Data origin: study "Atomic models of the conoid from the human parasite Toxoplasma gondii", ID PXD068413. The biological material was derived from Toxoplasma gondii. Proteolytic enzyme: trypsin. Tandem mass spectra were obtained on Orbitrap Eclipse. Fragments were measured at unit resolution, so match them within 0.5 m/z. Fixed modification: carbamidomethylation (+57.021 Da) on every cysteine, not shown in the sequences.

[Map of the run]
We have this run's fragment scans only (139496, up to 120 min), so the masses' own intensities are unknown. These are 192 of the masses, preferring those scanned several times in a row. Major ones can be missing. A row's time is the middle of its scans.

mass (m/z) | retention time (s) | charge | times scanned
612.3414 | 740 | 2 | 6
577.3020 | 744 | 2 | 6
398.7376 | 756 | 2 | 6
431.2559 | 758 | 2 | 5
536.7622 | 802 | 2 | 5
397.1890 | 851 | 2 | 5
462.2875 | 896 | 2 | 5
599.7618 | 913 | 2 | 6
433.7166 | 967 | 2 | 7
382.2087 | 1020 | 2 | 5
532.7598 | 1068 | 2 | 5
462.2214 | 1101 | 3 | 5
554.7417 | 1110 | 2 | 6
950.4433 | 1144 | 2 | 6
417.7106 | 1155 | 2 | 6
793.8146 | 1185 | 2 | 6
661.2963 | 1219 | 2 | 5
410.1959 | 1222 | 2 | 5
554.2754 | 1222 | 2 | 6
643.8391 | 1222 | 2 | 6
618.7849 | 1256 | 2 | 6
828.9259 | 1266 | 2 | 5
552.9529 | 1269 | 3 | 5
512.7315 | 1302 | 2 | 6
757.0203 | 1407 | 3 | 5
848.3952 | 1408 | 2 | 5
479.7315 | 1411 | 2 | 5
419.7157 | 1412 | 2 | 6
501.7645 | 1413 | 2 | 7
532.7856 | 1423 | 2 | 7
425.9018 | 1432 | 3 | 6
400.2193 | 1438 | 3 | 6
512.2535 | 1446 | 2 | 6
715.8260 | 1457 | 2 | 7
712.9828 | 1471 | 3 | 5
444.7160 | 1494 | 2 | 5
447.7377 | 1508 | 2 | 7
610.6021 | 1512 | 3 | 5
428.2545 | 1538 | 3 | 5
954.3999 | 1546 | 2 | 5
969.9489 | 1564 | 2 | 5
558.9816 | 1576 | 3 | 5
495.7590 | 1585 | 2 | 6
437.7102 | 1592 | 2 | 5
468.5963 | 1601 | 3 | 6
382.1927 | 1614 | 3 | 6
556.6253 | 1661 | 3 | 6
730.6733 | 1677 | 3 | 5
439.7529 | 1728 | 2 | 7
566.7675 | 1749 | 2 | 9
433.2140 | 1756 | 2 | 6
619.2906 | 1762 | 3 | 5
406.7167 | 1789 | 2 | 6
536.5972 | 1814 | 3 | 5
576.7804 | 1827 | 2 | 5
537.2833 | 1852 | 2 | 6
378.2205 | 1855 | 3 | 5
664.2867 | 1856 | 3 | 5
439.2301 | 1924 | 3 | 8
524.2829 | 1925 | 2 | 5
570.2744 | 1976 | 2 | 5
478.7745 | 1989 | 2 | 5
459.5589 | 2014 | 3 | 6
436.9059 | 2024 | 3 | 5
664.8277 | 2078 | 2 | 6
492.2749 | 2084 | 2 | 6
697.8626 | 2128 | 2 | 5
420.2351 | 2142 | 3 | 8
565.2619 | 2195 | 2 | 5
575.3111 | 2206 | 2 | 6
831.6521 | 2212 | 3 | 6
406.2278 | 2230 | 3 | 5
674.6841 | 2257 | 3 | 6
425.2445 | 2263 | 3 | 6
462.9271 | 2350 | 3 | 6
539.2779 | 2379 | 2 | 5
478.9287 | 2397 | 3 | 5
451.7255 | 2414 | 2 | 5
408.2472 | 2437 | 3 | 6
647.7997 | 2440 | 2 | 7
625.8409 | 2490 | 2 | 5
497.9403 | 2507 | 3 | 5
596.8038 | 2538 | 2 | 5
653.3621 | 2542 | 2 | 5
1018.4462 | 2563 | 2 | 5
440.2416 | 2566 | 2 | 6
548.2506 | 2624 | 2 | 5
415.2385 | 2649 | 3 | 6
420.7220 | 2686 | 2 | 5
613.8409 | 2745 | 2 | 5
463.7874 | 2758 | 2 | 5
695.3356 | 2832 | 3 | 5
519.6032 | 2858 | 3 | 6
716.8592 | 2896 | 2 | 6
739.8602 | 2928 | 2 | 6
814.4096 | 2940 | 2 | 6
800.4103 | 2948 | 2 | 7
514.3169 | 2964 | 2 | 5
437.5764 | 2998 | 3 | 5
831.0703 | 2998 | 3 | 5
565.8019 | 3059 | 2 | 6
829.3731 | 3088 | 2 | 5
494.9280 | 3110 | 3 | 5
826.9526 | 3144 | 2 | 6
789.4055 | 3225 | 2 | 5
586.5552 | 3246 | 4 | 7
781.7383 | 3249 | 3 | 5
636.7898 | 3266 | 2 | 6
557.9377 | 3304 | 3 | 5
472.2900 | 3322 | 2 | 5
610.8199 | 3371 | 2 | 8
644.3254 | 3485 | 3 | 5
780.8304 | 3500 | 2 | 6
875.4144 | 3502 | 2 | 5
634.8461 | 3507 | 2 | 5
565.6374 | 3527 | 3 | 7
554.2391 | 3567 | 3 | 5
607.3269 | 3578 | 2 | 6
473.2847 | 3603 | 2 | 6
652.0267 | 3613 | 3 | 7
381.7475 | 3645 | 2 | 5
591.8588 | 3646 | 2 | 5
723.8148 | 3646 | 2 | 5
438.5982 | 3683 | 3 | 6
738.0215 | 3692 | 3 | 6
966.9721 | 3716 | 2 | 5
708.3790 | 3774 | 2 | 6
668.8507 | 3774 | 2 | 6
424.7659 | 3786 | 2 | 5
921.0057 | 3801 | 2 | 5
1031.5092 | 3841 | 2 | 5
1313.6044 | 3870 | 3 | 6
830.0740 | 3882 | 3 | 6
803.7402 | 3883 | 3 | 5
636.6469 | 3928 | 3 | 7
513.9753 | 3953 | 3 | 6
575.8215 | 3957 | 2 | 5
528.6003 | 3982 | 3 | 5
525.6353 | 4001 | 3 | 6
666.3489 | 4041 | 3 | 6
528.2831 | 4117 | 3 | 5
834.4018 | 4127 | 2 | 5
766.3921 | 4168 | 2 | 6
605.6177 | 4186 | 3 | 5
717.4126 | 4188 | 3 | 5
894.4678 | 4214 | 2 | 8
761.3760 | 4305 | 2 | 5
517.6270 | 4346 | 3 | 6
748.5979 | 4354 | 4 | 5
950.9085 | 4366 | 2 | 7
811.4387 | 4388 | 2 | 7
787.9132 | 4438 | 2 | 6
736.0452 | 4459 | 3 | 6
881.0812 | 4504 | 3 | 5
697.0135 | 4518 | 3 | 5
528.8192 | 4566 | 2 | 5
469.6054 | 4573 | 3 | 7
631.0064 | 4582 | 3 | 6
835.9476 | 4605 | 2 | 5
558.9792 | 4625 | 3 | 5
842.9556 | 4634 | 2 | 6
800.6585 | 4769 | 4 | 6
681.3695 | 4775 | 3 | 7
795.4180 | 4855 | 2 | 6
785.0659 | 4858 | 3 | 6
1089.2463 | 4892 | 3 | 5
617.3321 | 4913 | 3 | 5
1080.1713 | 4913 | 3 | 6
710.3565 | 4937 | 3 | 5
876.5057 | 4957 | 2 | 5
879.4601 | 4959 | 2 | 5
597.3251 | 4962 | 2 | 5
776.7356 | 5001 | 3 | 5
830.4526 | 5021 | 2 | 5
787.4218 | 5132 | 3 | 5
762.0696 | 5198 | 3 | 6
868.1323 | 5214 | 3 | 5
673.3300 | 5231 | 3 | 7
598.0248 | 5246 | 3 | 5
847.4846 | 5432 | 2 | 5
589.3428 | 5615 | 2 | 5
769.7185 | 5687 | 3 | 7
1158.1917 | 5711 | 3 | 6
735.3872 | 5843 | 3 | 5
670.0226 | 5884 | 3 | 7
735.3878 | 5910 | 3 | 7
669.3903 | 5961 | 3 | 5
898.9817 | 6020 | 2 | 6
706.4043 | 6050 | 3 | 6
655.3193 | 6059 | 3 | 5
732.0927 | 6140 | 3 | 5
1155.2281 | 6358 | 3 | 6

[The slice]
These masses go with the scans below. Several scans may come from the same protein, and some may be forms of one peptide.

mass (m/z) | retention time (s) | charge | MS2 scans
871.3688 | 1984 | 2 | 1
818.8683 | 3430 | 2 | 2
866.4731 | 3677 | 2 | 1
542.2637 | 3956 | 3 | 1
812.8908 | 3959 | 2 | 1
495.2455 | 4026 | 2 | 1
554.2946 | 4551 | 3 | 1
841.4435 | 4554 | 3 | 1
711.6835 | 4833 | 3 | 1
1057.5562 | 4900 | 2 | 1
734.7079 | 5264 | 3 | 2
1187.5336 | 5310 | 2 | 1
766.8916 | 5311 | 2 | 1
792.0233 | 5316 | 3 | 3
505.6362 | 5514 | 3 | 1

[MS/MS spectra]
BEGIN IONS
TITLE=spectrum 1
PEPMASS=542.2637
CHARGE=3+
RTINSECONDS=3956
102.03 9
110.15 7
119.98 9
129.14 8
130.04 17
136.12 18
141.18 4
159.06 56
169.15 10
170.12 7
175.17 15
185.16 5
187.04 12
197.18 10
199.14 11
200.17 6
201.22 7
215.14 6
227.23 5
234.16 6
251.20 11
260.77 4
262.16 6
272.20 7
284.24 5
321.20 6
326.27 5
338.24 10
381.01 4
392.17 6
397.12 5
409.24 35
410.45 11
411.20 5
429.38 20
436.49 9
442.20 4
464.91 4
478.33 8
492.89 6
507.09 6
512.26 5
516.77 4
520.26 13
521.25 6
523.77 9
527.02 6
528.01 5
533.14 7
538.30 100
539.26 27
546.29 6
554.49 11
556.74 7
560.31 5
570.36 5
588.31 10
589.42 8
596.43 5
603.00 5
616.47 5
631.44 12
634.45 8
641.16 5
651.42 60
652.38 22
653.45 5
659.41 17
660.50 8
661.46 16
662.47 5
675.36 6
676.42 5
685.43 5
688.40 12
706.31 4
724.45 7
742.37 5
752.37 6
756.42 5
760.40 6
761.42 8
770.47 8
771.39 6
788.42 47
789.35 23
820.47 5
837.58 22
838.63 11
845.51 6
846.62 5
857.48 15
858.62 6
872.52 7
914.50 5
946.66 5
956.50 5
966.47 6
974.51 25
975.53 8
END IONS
Leading candidate: IHSSYAEWLEAYR
ID confidence: secure
Protein: p97 (TGRH88_005760, O15644)
Interpreted peaks:
| m/z | ion |
|---|---|
| 110.15 | imm H |
| 136.12 | imm Y |
| 159.06 | imm W |
| 175.17 | y1+ |
| 251.20 | b2+ |
| 338.24 | y2+ or b3+ |
| 409.24 | y3+ |
| 520.26 | y4-H2O+ |
| 538.30 | y4+ |
| 539.26 | y4+ isotope |
| 570.36 | b5-H2O+ |
| 588.31 | b5+ |
| 651.42 | y5+ |
| 652.38 | y5+ isotope |
| 659.41 | b6+ |
| 660.50 | b6+ isotope |
| 756.42 | y12++ |
| 788.42 | b7+ |
| 789.35 | b7+ isotope |
| 837.58 | y6+ |
| 838.63 | y6+ isotope |
| 956.50 | b8-H2O+ |
| 966.47 | y7+ |
| 974.51 | b8+ |
| 975.53 | b8+ isotope |

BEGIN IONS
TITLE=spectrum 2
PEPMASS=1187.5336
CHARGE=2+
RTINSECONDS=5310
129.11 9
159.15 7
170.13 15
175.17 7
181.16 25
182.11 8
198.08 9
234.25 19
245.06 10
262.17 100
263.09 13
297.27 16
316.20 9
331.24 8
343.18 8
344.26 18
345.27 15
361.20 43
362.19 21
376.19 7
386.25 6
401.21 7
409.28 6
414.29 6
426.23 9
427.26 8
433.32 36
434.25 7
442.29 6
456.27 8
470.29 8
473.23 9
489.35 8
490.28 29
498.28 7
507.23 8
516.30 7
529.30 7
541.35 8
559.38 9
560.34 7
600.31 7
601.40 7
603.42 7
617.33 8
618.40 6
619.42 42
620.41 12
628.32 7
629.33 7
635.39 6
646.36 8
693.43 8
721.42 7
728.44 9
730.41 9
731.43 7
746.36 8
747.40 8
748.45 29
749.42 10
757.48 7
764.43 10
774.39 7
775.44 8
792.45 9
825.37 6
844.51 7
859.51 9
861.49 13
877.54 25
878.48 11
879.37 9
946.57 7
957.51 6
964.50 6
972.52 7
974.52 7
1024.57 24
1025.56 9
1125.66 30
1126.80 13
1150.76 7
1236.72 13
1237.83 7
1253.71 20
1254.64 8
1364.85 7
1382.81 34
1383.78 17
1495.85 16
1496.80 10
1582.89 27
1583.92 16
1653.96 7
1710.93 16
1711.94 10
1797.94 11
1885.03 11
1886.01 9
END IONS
Leading candidate: NM[+15.9949]VESSGASIEQTFEEWAQSK
ID confidence: secure
Protein: p97 (TGRH88_005760, O15644)
Interpreted peaks:
| m/z | ion |
|---|---|
| 129.11 | y1-H2O+ |
| 159.15 | imm W |
| 234.25 | y2+ |
| 245.06 | b2-NH3+ |
| 262.17 | b2+ |
| 343.18 | b3-H2O+ |
| 344.26 | b3-NH3+ or y3-H2O+ |
| 361.20 | b3+ |
| 433.32 | y4+ |
| 434.25 | y4+ isotope |
| 473.23 | b4-NH3+ |
| 490.28 | b4+ |
| 559.38 | b5-H2O+ |
| 601.40 | y5-H2O+ |
| 619.42 | y5+ |
| 620.41 | y5+ isotope |
| 646.36 | b6-H2O+ |
| 693.43 | a7+ |
| 721.42 | b7+ |
| 730.41 | y6-H2O+ |
| 748.45 | y6+ |
| 749.42 | y6+ isotope |
| 764.43 | a8+ |
| 774.39 | b8-H2O+ |
| 775.44 | b8-NH3+ |
| 792.45 | b8+ |
| 859.51 | y7-H2O+ |
| 861.49 | b9-H2O+ |
| 877.54 | y7+ |
| 878.48 | y7+ isotope |
| 964.50 | a10+ |
| 974.52 | b10-H2O+ |
| 1024.57 | y8+ |
| 1025.56 | y8+ isotope |
| 1125.66 | y9+ |
| 1126.80 | y9+ isotope |
| 1236.72 | y10-NH3+ |
| 1237.83 | y10-NH3+ isotope |
| 1253.71 | y10+ |
| 1254.64 | y10+ isotope |
| 1364.85 | y11-H2O+ |
| 1382.81 | y11+ |
| 1383.78 | y11+ isotope |
| 1495.85 | y12+ |
| 1496.80 | y12+ isotope |
| 1582.89 | y13+ |
| 1583.92 | y13+ isotope |
| 1653.96 | y14+ |
| 1710.93 | y15+ |
| 1711.94 | y15+ isotope |
| 1797.94 | y16+ |
| 1885.03 | y17+ |
| 1886.01 | y17+ isotope |

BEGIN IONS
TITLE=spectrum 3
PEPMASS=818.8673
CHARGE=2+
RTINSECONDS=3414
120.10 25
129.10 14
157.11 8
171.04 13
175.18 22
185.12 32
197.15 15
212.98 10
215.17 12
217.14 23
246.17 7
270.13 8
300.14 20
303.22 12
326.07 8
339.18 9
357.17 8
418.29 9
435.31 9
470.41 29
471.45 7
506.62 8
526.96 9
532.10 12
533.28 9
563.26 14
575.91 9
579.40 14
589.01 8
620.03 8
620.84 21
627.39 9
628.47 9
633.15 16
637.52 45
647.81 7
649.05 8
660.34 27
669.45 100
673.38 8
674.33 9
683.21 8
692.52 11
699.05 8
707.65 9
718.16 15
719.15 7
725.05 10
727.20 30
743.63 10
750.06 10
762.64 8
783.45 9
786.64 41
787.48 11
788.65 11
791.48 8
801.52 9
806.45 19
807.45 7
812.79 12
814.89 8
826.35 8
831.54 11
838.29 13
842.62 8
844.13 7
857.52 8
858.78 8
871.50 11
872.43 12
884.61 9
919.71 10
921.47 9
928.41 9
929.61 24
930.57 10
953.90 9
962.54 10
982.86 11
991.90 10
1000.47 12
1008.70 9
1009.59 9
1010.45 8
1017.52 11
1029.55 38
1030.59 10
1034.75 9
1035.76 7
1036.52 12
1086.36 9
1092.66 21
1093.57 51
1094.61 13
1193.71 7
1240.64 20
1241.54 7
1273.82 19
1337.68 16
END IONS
Leading candidate: IADPFGDDNEM[+15.9949]LQR
ID confidence: secure
Protein: non-specific serine/threonine protein kinase (CDPK9, A0A125YFH6)
Interpreted peaks:
| m/z | ion |
|---|---|
| 120.10 | imm F |
| 157.11 | a2+ or y1-H2O+ |
| 175.18 | y1+ |
| 185.12 | b2+ |
| 300.14 | b3+ |
| 303.22 | y2+ |
| 563.26 | y4+ |
| 620.84 | y10++ |
| 669.45 | y11++ |
| 692.52 | y5+ |
| 727.20 | y12++ |
| 762.64 | y13++ |
| 806.45 | y6+ |
| 807.45 | y6+ isotope |
| 831.54 | b8+ |
| 921.47 | y7+ |
| 928.41 | b9-NH3+ |
| 1036.52 | y8+ |
| 1093.57 | y9+ |
| 1094.61 | y9+ isotope |
| 1240.64 | y10+ |
| 1241.54 | y10+ isotope |
| 1337.68 | y11+ |

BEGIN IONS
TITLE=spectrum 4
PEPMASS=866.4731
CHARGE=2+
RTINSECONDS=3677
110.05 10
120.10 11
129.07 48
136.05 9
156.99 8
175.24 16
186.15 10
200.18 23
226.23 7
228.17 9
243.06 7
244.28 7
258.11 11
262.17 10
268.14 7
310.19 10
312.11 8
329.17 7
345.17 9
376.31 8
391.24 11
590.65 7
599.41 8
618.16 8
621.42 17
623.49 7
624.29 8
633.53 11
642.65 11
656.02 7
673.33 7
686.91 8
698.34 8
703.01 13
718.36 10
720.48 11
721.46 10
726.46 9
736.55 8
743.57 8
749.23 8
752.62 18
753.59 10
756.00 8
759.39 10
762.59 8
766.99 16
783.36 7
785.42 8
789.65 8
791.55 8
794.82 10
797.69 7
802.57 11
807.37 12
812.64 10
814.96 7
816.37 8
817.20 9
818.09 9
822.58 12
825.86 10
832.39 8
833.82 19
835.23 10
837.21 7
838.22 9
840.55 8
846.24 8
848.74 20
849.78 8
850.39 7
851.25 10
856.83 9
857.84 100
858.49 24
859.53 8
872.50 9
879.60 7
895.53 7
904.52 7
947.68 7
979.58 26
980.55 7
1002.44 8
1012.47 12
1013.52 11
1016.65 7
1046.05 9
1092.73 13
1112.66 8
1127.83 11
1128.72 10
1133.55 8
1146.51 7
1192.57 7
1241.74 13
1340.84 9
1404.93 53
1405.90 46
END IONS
Leading candidate: QAKPSQLTASVFEGLR
ID confidence: secure
Protein: non-specific serine/threonine protein kinase (CDPK9, A0A125YFH6)
Interpreted peaks:
| m/z | ion |
|---|---|
| 120.10 | imm F |
| 175.24 | y1+ |
| 200.18 | b2+ |
| 310.19 | b3-H2O+ |
| 345.17 | y3+ |
| 621.42 | y5+ |
| 623.49 | b6-NH3+ |
| 703.01 | y13++ |
| 720.48 | y6+ |
| 736.55 | b7-NH3+ |
| 766.99 | y14++ |
| 802.57 | y15++ |
| 807.37 | y7+ |
| 857.84 | precursor-H2O++ |
| 979.58 | y9+ |
| 980.55 | y9+ isotope |
| 1012.47 | b10+ |
| 1092.73 | y10+ |
| 1241.74 | b12-NH3+ |
| 1404.93 | y13+ |
| 1405.90 | y13+ isotope |

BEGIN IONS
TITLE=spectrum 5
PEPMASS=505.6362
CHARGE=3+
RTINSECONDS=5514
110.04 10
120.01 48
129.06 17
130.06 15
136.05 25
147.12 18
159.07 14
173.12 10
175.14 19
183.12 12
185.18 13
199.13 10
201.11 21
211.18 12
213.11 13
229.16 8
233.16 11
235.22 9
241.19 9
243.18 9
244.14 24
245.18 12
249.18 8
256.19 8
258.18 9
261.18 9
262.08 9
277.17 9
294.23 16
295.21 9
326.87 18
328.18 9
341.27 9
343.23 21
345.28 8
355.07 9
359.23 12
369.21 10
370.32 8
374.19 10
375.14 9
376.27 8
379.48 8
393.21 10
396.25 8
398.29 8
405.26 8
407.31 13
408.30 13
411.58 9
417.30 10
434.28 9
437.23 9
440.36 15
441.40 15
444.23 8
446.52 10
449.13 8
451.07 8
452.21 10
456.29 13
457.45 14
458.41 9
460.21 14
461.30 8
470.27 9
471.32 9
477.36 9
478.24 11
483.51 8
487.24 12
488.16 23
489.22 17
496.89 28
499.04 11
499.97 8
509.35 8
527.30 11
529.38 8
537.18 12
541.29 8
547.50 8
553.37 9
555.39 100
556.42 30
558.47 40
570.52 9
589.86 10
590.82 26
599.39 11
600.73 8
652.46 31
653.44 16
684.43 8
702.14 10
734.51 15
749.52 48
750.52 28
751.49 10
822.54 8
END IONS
Leading candidate: RVLADPLGWVLFK isolated at M+1
ID confidence: secure
Protein: p97 (TGRH88_005760, O15644)
Interpreted peaks:
| m/z | ion |
|---|---|
| 120.01 | imm F |
| 147.12 | y1+ |
| 159.07 | imm W |
| 256.19 | b2+ |
| 277.17 | y2-NH3+ |
| 294.23 | y2+ |
| 326.87 | b6++ |
| 341.27 | a3+ |
| 407.31 | y3+ |
| 440.36 | b4+ |
| 555.39 | b5+ |
| 556.42 | b5+ isotope |
| 652.46 | b6+ |
| 653.44 | b6+ isotope |
| 684.43 | b12++ |
| 749.52 | y6+ |
| 750.52 | y6+ isotope |
| 822.54 | b8+ |

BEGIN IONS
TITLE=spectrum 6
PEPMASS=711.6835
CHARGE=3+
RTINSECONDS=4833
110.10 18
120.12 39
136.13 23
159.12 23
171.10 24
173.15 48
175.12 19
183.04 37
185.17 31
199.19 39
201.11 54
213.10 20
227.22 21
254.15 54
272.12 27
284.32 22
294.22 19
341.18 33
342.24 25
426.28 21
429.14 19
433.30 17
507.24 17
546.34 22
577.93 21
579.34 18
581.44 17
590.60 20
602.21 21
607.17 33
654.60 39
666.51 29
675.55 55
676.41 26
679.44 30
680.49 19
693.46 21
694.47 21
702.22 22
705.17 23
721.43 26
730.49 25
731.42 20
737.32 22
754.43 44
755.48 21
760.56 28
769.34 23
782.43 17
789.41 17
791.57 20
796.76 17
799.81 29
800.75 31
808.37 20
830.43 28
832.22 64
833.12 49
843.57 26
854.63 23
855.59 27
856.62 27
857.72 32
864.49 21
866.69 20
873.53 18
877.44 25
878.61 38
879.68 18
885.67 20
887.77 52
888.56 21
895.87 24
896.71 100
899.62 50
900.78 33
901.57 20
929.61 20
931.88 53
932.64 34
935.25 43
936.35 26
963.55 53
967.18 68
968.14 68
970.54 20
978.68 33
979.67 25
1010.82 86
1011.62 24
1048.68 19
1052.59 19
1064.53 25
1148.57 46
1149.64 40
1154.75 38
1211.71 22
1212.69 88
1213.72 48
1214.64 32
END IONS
Leading candidate: LSAAQALEHPWFQFM[+15.9949]QGR
ID confidence: secure
Protein: non-specific serine/threonine protein kinase (CDPK9, A0A125YFH6)
Interpreted peaks:
| m/z | ion |
|---|---|
| 110.10 | imm H |
| 120.12 | imm F |
| 159.12 | imm W |
| 173.15 | a2+ |
| 175.12 | y1+ |
| 201.11 | b2+ |
| 272.12 | b3+ |
| 507.24 | y4+ |
| 607.17 | y9++ |
| 654.60 | y5+ |
| 675.55 | y10++ |
| 782.43 | y6+ |
| 796.76 | y12++ |
| 832.22 | y13++ |
| 887.77 | b15++ |
| 929.61 | y7+ |
| 931.88 | y15++ |
| 967.18 | y16++ |
| 1010.82 | y17++ |
| 1212.69 | y9+ |
| 1213.72 | y9+ isotope |

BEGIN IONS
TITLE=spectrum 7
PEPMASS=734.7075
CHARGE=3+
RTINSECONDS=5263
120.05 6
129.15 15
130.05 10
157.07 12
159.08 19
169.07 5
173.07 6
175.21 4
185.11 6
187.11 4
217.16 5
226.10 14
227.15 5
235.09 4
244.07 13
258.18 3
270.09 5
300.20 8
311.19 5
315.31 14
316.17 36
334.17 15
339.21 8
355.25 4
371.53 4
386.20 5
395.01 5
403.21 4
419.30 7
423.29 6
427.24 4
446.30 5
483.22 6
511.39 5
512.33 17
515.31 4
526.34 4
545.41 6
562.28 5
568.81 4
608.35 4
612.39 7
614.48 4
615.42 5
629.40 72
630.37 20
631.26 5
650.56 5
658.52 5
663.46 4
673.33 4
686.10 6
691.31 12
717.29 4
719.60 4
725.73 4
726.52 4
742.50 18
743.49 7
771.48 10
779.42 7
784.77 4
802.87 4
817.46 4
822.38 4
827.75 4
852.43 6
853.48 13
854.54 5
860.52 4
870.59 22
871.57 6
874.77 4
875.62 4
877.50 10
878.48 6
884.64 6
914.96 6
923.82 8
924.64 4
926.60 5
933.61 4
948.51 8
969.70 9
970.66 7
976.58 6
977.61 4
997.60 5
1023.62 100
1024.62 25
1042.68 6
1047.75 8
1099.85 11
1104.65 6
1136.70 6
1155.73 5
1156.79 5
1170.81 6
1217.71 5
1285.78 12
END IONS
Leading candidate: GVSLPATYEEWVQLPEQQK
ID confidence: secure
Protein: p97 (TGRH88_005760, O15644)
Interpreted peaks:
| m/z | ion |
|---|---|
| 129.15 | a2+ or y1-H2O+ |
| 157.07 | b2+ |
| 159.08 | imm W |
| 226.10 | b3-H2O+ |
| 244.07 | b3+ |
| 315.31 | y5++ |
| 339.21 | b4-H2O+ |
| 403.21 | y3+ |
| 629.40 | y5+ |
| 630.37 | y5+ isotope |
| 742.50 | y6+ |
| 743.49 | y6+ isotope |
| 771.48 | b8-H2O+ |
| 853.48 | y7-NH3+ |
| 854.54 | y7-NH3+ isotope |
| 870.59 | y7+ |
| 871.57 | y7+ isotope |
| 969.70 | y8+ |
| 1023.62 | y17++ |
| 1155.73 | y9+ |

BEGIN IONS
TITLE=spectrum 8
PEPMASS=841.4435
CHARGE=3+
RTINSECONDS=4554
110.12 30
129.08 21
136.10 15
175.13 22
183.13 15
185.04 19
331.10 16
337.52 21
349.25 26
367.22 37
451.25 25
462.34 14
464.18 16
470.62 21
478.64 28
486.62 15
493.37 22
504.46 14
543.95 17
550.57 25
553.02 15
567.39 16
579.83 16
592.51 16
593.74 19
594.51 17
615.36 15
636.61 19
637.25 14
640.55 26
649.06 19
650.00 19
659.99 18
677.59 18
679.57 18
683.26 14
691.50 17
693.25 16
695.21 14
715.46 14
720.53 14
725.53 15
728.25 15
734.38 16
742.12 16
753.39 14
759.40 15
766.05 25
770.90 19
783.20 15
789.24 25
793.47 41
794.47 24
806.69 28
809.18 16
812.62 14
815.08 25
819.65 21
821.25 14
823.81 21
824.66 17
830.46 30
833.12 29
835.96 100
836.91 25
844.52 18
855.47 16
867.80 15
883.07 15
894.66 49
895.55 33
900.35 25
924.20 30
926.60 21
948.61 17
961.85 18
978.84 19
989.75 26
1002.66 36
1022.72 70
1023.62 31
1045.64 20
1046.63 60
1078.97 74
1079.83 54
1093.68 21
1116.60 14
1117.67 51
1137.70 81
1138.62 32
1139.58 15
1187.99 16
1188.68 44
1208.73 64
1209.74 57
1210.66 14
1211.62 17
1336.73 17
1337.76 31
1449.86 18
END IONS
Leading candidate: QTHPGPLKDVLQADGATGWVLYR
ID confidence: secure
Protein: p97 (TGRH88_005760, O15644)
Interpreted peaks:
| m/z | ion |
|---|---|
| 110.12 | imm H |
| 136.10 | imm Y |
| 175.13 | y1+ |
| 349.25 | b3-H2O+ |
| 367.22 | b3+ |
| 451.25 | y3+ |
| 464.18 | b4+ |
| 550.57 | y4+ |
| 725.53 | y13++ |
| 742.12 | b14-H2O++ |
| 793.47 | y6+ |
| 794.47 | y6+ isotope |
| 815.08 | b16++ |
| 894.66 | y7+ |
| 895.55 | y7+ isotope |
| 948.61 | y8-NH3+ |
| 1022.72 | y9+ |
| 1023.62 | y9+ isotope |
| 1078.97 | y20++ |
| 1137.70 | y10+ |
| 1138.62 | y10+ isotope |
| 1208.73 | y11+ |
| 1209.74 | y11+ isotope |
| 1336.73 | y12+ |
| 1449.86 | y13+ |

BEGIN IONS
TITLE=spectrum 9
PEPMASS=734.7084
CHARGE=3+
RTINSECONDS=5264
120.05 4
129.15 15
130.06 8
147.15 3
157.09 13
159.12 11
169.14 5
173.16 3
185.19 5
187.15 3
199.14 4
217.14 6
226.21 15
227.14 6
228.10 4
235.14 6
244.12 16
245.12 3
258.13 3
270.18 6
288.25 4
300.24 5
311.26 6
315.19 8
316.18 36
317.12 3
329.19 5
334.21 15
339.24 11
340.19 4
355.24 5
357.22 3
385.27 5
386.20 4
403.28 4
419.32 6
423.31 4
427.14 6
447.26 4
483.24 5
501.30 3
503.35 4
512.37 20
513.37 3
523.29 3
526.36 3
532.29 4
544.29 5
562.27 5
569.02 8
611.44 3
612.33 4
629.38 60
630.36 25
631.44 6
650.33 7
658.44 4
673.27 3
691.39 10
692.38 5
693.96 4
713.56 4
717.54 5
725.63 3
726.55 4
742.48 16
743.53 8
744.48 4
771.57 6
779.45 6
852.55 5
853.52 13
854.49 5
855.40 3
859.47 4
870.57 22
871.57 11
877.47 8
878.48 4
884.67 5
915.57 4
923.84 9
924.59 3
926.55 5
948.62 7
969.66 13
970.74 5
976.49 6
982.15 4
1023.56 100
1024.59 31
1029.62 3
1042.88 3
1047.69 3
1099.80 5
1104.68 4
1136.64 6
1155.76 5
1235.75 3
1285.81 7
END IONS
The same precursor as scan 7 and at about the same time. Shared peaks include scan 7's b3+, y3+, y5+, y6+, y7+, y8+, y9+ and y17++.
Leading candidate: GVSLPATYEEWVQLPEQQK
ID confidence: secure
Protein: p97 (TGRH88_005760, O15644)
Interpreted peaks:
| m/z | ion |
|---|---|
| 129.15 | a2+ or y1-H2O+ |
| 147.15 | y1+ |
| 157.09 | b2+ |
| 159.12 | imm W |
| 226.21 | b3-H2O+ |
| 244.12 | b3+ |
| 339.24 | b4-H2O+ |
| 357.22 | b4+ |
| 403.28 | y3+ |
| 532.29 | y4+ |
| 629.38 | y5+ |
| 630.36 | y5+ isotope |
| 742.48 | y6+ |
| 743.53 | y6+ isotope |
| 852.55 | y7-H2O+ |
| 853.52 | y7-NH3+ |
| 854.49 | y7-NH3+ isotope |
| 870.57 | y7+ |
| 871.57 | y7+ isotope |
| 923.84 | y15++ |
| 969.66 | y8+ |
| 970.74 | y8+ isotope |
| 1023.56 | y17++ |
| 1047.69 | b10+ |
| 1155.76 | y9+ |

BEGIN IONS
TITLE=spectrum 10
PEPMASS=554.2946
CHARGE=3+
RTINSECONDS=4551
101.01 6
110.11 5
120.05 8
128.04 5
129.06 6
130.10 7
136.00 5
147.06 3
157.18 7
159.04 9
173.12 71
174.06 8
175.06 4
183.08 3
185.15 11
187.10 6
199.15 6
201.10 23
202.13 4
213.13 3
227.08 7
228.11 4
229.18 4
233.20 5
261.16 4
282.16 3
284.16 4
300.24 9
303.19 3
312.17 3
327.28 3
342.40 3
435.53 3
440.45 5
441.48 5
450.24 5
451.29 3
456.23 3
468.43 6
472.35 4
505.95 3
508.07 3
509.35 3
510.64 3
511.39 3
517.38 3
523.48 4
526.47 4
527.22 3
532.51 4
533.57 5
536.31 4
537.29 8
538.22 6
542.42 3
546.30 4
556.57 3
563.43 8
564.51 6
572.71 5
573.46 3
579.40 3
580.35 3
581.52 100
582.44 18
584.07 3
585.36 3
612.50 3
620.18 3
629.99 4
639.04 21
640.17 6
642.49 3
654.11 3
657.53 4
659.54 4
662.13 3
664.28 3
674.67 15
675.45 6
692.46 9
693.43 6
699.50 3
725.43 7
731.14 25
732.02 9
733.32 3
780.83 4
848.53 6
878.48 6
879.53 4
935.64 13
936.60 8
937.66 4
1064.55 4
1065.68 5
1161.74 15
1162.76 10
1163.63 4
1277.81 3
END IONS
Leading candidate: TVLADPEGWELFRK
ID confidence: secure
Protein: p97 (TGRH88_005760, O15644)
Interpreted peaks:
| m/z | ion |
|---|---|
| 120.05 | imm F |
| 147.06 | y1+ |
| 159.04 | imm W |
| 173.12 | a2+ |
| 201.10 | b2+ |
| 303.19 | y2+ |
| 468.43 | y7++ |
| 563.43 | y4+ |
| 579.40 | b6-H2O+ |
| 581.52 | y9++ |
| 639.04 | y10++ |
| 674.67 | y11++ |
| 692.46 | y5+ |
| 731.14 | y12++ |
| 878.48 | y6+ |
| 935.64 | y7+ |
| 936.60 | y7+ isotope |
| 1064.55 | y8+ |
| 1161.74 | y9+ |
| 1162.76 | y9+ isotope |

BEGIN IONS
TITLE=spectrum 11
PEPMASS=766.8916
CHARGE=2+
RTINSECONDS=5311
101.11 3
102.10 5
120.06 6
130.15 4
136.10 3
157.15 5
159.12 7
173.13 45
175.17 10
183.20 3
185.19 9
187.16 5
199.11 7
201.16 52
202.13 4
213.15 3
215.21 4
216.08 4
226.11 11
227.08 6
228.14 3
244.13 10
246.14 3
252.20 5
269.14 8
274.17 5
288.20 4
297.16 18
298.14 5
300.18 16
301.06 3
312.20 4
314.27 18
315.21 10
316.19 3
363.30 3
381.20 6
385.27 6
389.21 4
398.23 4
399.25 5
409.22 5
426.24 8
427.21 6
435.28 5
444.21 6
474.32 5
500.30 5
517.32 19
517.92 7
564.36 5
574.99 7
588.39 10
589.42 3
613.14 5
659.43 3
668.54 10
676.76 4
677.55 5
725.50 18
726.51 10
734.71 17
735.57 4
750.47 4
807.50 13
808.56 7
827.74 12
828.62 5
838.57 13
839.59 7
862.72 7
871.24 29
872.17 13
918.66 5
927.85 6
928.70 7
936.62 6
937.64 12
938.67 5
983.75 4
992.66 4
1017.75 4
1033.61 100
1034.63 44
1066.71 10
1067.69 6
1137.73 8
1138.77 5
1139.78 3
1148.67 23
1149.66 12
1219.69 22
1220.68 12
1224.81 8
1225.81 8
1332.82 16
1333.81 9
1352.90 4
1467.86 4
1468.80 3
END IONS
Against scan 10, this peptide measures about 128.09 Da lighter. Recurring here: that scan's b2+. Moved by the same mass: scan 10's y2+ to 175.17 (y1+ here), y4+ to 435.28 (y3+ here), y5+ to 564.36 (y4+ here), y6+ to 750.47 (y5+ here), y7+ to 807.50 (y6+ here).
Leading candidate: TVLADPEGWELFR
ID confidence: secure
Protein: p97 (TGRH88_005760, O15644)
Interpreted peaks:
| m/z | ion |
|---|---|
| 157.15 | y1-H2O+ |
| 159.12 | imm W |
| 173.13 | a2+ |
| 175.17 | y1+ |
| 183.20 | b2-H2O+ |
| 201.16 | b2+ |
| 314.27 | b3+ |
| 385.27 | b4+ |
| 435.28 | y3+ |
| 500.30 | b5+ |
| 517.32 | y8++ |
| 564.36 | y4+ |
| 574.99 | y9++ |
| 750.47 | y5+ |
| 807.50 | y6+ |
| 808.56 | y6+ isotope |
| 936.62 | y7+ |
| 1033.61 | y8+ |
| 1034.63 | y8+ isotope |
| 1148.67 | y9+ |
| 1149.66 | y9+ isotope |
| 1219.69 | y10+ |
| 1220.68 | y10+ isotope |
| 1332.82 | y11+ |
| 1333.81 | y11+ isotope |

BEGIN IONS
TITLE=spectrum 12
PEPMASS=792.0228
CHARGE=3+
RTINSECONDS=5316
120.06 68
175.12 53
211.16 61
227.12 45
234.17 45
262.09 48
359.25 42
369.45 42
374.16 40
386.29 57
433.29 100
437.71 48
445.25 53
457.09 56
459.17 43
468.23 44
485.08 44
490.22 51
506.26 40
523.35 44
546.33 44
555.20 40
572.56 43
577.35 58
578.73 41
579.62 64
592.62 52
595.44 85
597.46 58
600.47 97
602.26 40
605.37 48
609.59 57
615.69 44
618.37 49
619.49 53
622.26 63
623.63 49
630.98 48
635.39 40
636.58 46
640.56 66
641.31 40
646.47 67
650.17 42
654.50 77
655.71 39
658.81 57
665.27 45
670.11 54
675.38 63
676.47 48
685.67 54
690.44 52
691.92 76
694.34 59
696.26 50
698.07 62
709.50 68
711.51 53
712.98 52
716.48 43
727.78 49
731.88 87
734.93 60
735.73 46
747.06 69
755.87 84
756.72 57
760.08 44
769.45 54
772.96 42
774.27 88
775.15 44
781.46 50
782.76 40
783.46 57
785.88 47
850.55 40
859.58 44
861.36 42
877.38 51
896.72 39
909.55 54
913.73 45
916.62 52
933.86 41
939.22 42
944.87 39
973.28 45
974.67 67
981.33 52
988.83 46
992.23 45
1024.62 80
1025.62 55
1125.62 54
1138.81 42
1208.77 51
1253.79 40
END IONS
Same neutral mass as scan 2, in a different charge state and at about the same time. The peaks in common include scan 2's b2+, b4+, y4+, y5+, y7+, y8+, y9+ and y10+.
Leading candidate: NM[+15.9949]VESSGASIEQTFEEWAQSK
ID confidence: secure
Protein: p97 (TGRH88_005760, O15644)
Interpreted peaks:
| m/z | ion |
|---|---|
| 120.06 | imm F |
| 234.17 | y2+ or a2+ |
| 262.09 | b2+ |
| 433.29 | y4+ |
| 490.22 | b4+ |
| 577.35 | b5+ |
| 619.49 | y5+ |
| 691.92 | y11++ |
| 877.38 | y7+ |
| 1024.62 | y8+ |
| 1025.62 | y8+ isotope |
| 1125.62 | y9+ |
| 1253.79 | y10+ |

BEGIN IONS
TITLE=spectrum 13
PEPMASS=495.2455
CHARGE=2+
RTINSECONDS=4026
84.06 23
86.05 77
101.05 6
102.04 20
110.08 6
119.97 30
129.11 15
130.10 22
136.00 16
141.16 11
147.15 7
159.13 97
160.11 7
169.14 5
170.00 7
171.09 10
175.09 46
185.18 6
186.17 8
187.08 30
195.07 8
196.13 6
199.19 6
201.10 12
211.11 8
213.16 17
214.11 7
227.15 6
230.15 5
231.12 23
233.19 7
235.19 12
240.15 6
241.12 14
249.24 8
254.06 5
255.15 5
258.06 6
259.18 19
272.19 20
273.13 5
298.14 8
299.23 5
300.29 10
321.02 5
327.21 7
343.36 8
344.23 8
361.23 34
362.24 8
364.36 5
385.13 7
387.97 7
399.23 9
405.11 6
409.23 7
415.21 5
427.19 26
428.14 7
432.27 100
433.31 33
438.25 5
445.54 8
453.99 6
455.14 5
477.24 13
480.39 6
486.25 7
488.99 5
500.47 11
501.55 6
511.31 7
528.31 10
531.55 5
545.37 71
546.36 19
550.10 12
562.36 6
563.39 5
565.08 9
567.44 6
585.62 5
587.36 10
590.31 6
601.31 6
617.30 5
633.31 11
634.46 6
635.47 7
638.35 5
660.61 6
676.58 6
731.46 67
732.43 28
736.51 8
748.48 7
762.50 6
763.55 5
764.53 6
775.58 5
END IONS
Leading candidate: EEWLAWR
ID confidence: probable
Protein: p97 (TGRH88_005760, O15644)
Interpreted peaks:
| m/z | ion |
|---|---|
| 86.05 | imm L/I |
| 102.04 | a1+ |
| 159.13 | imm W |
| 175.09 | y1+ |
| 231.12 | a2+ |
| 241.12 | b2-H2O+ |
| 259.18 | b2+ |
| 361.23 | y2+ |
| 362.24 | y2+ isotope |
| 415.21 | y3-NH3+ |
| 427.19 | b3-H2O+ |
| 428.14 | b3-H2O+ isotope |
| 432.27 | y3+ |
| 433.31 | y3+ isotope |
| 528.31 | y4-NH3+ |
| 545.37 | y4+ |
| 546.36 | y4+ isotope |
| 731.46 | y5+ |
| 732.43 | y5+ isotope |

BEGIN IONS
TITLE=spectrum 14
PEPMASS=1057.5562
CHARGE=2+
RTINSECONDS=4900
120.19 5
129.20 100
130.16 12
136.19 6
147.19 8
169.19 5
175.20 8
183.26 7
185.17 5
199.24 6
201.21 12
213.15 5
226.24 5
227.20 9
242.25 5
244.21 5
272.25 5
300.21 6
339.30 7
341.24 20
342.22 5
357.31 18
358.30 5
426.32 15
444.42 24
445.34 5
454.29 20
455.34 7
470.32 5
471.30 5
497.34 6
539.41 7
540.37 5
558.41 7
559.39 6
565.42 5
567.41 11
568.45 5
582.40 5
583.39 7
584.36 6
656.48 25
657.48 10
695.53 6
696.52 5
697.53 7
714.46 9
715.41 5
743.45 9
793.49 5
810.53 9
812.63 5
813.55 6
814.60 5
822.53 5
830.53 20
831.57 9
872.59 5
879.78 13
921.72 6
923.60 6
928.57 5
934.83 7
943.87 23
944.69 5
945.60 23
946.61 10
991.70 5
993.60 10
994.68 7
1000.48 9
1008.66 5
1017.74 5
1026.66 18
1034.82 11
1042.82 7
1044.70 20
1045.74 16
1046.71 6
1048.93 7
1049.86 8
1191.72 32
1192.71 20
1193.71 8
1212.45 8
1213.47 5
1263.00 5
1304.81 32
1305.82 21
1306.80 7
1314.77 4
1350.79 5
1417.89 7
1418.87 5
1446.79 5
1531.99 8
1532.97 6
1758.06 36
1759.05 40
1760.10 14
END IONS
Leading candidate: DLKPENILFVDSSPDSPIK
ID confidence: secure
Protein: non-specific serine/threonine protein kinase (CDPK9, A0A125YFH6)
Interpreted peaks:
| m/z | ion |
|---|---|
| 120.19 | imm F |
| 129.20 | y1-H2O+ |
| 147.19 | y1+ |
| 201.21 | a2+ |
| 242.25 | y2-H2O+ |
| 357.31 | b3+ or y3+ |
| 426.32 | a4+ or y4-H2O+ |
| 444.42 | y4+ |
| 445.34 | y4+ isotope |
| 454.29 | b4+ |
| 455.34 | b4+ isotope |
| 559.39 | y5+ |
| 565.42 | b5-H2O+ |
| 583.39 | b5+ |
| 656.48 | y6+ |
| 657.48 | y6+ isotope |
| 697.53 | b6+ |
| 743.45 | y7+ |
| 793.49 | b7-NH3+ |
| 810.53 | b7+ |
| 812.63 | y8-H2O+ |
| 813.55 | y8-NH3+ |
| 830.53 | y8+ |
| 831.57 | y8+ isotope |
| 879.78 | y16++ or b16++ |
| 923.60 | b8+ |
| 928.57 | y9-NH3+ |
| 943.87 | y17++ |
| 945.60 | y9+ |
| 946.61 | y9+ isotope |
| 1000.48 | y18++ |
| 1026.66 | y10-H2O+ |
| 1044.70 | y10+ |
| 1045.74 | y10+ isotope |
| 1191.72 | y11+ |
| 1192.71 | y11+ isotope |
| 1304.81 | y12+ |
| 1305.82 | y12+ isotope |
| 1417.89 | y13+ |
| 1418.87 | y13+ isotope |
| 1531.99 | y14+ |
| 1532.97 | y14+ isotope |
| 1758.06 | y16+ |
| 1759.05 | y16+ isotope |

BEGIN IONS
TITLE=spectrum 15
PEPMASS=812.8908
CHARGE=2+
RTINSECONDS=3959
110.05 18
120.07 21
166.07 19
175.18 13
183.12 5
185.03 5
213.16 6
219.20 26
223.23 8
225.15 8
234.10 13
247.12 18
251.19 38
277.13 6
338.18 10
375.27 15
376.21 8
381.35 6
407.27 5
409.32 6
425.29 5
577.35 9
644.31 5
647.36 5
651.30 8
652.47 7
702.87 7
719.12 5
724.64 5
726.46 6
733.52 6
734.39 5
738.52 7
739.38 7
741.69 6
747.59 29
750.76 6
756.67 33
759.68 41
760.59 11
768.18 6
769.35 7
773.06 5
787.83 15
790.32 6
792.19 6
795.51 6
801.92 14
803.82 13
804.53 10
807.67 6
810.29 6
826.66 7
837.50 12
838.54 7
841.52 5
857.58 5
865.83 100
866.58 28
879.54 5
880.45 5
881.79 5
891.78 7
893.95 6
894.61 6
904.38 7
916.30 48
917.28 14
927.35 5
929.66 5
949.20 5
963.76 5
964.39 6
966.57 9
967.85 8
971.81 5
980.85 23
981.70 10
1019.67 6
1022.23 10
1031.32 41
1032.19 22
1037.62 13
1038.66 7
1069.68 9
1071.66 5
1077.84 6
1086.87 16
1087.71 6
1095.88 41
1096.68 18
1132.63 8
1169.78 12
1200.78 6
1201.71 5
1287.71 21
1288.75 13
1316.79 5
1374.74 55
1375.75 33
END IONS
Same neutral mass as scan 1, in a different charge state and at about the same time. Shared peaks include scan 1's b2+, y1+, y3+, y5+, y6+, y7+ and y12++.
Leading candidate: IHSSYAEWLEAYR
ID confidence: secure
Protein: p97 (TGRH88_005760, O15644)
Interpreted peaks:
| m/z | ion |
|---|---|
| 110.05 | imm H |
| 175.18 | y1+ |
| 223.23 | a2+ |
| 251.19 | b2+ |
| 338.18 | y2+ or b3+ |
| 407.27 | b4-H2O+ |
| 409.32 | y3+ |
| 425.29 | b4+ |
| 651.30 | y5+ |
| 747.59 | y12-H2O++ |
| 756.67 | y12++ |
| 803.82 | precursor-H2O++ |
| 837.50 | y6+ |
| 838.54 | y6+ isotope |
| 966.57 | y7+ |
| 1019.67 | y8-H2O+ |
| 1037.62 | y8+ |
| 1038.66 | y8+ isotope |
| 1069.68 | b9-H2O+ |
| 1200.78 | y9+ |
| 1201.71 | y9+ isotope |
| 1287.71 | y10+ or b11+ |
| 1374.74 | y11+ |
| 1375.75 | y11+ isotope |

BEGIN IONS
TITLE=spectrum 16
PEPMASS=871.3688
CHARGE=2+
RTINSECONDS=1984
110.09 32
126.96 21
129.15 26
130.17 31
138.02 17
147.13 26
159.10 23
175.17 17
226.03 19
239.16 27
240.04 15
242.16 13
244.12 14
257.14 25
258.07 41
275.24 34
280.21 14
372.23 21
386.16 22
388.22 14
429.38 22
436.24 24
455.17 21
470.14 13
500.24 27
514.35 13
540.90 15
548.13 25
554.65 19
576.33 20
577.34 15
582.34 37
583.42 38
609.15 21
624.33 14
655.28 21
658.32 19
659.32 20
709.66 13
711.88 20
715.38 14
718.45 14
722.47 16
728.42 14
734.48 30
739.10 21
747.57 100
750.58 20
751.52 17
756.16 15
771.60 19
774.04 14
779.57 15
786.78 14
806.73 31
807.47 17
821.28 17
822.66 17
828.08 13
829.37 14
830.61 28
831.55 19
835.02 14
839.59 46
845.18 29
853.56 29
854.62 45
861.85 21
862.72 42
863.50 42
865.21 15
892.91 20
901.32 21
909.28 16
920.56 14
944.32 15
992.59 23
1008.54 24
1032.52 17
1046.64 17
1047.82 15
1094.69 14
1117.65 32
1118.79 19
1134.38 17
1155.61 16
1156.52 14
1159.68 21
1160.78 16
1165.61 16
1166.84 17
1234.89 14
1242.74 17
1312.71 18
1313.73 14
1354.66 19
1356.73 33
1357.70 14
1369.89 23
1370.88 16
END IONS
Leading candidate: M[+15.9949]THNSYEEWCIQK
ID confidence: secure
Protein: p97 (TGRH88_005760, O15644)
Interpreted peaks:
| m/z | ion |
|---|---|
| 110.09 | imm H |
| 129.15 | y1-H2O+ |
| 130.17 | y1-NH3+ |
| 147.13 | y1+ |
| 159.10 | imm W |
| 275.24 | y2+ |
| 386.16 | b3+ |
| 388.22 | y3+ |
| 500.24 | b4+ |
| 734.48 | y5+ |
| 747.57 | y11++ |
| 862.72 | precursor-H2O++ |
| 863.50 | y6+ |
| 992.59 | y7+ |
| 1008.54 | b8+ |
| 1155.61 | y8+ |
| 1156.52 | y8+ isotope |
| 1242.74 | y9+ |
| 1354.66 | b10+ |
| 1356.73 | y10+ |
| 1357.70 | y10+ isotope |

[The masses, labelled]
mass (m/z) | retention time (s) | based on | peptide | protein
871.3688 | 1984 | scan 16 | M[+15.9949]THNSYEEWCIQK | p97 (O15644)
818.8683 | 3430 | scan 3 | IADPFGDDNEM[+15.9949]LQR | CDPK9
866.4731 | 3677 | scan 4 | QAKPSQLTASVFEGLR | CDPK9
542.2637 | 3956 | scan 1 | IHSSYAEWLEAYR | p97 (O15644)
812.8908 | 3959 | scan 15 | IHSSYAEWLEAYR | p97 (O15644)
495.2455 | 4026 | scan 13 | EEWLAWR | p97 (O15644)
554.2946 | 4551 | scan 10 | TVLADPEGWELFRK | p97 (O15644)
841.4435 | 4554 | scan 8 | QTHPGPLKDVLQADGATGWVLYR | p97 (O15644)
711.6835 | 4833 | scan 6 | LSAAQALEHPWFQFM[+15.9949]QGR | CDPK9
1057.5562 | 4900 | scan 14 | DLKPENILFVDSSPDSPIK | CDPK9
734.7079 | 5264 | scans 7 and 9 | GVSLPATYEEWVQLPEQQK | p97 (O15644)
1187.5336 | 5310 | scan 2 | NM[+15.9949]VESSGASIEQTFEEWAQSK | p97 (O15644)
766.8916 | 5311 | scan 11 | TVLADPEGWELFR | p97 (O15644)
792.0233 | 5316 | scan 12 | NM[+15.9949]VESSGASIEQTFEEWAQSK | p97 (O15644)
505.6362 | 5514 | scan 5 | RVLADPLGWVLFK isolated at M+1 | p97 (O15644)

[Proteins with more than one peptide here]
- Scans 1, 2, 5, 7, 8, 9, 10, 11, 12, 13, 15 and 16: 9 peptides of p97 (TGRH88_005760, O15644). These scans cover residues 290-308, 351-363, 491-513, 555-588, 745-757, 776-789 and 818-824 of its 877 residues.
- Scans 3, 4, 6 and 14: 4 peptides of non-specific serine/threonine protein kinase (CDPK9, A0A125YFH6). These scans cover residues 16-29, 308-326 and 470-503 of its 666 residues.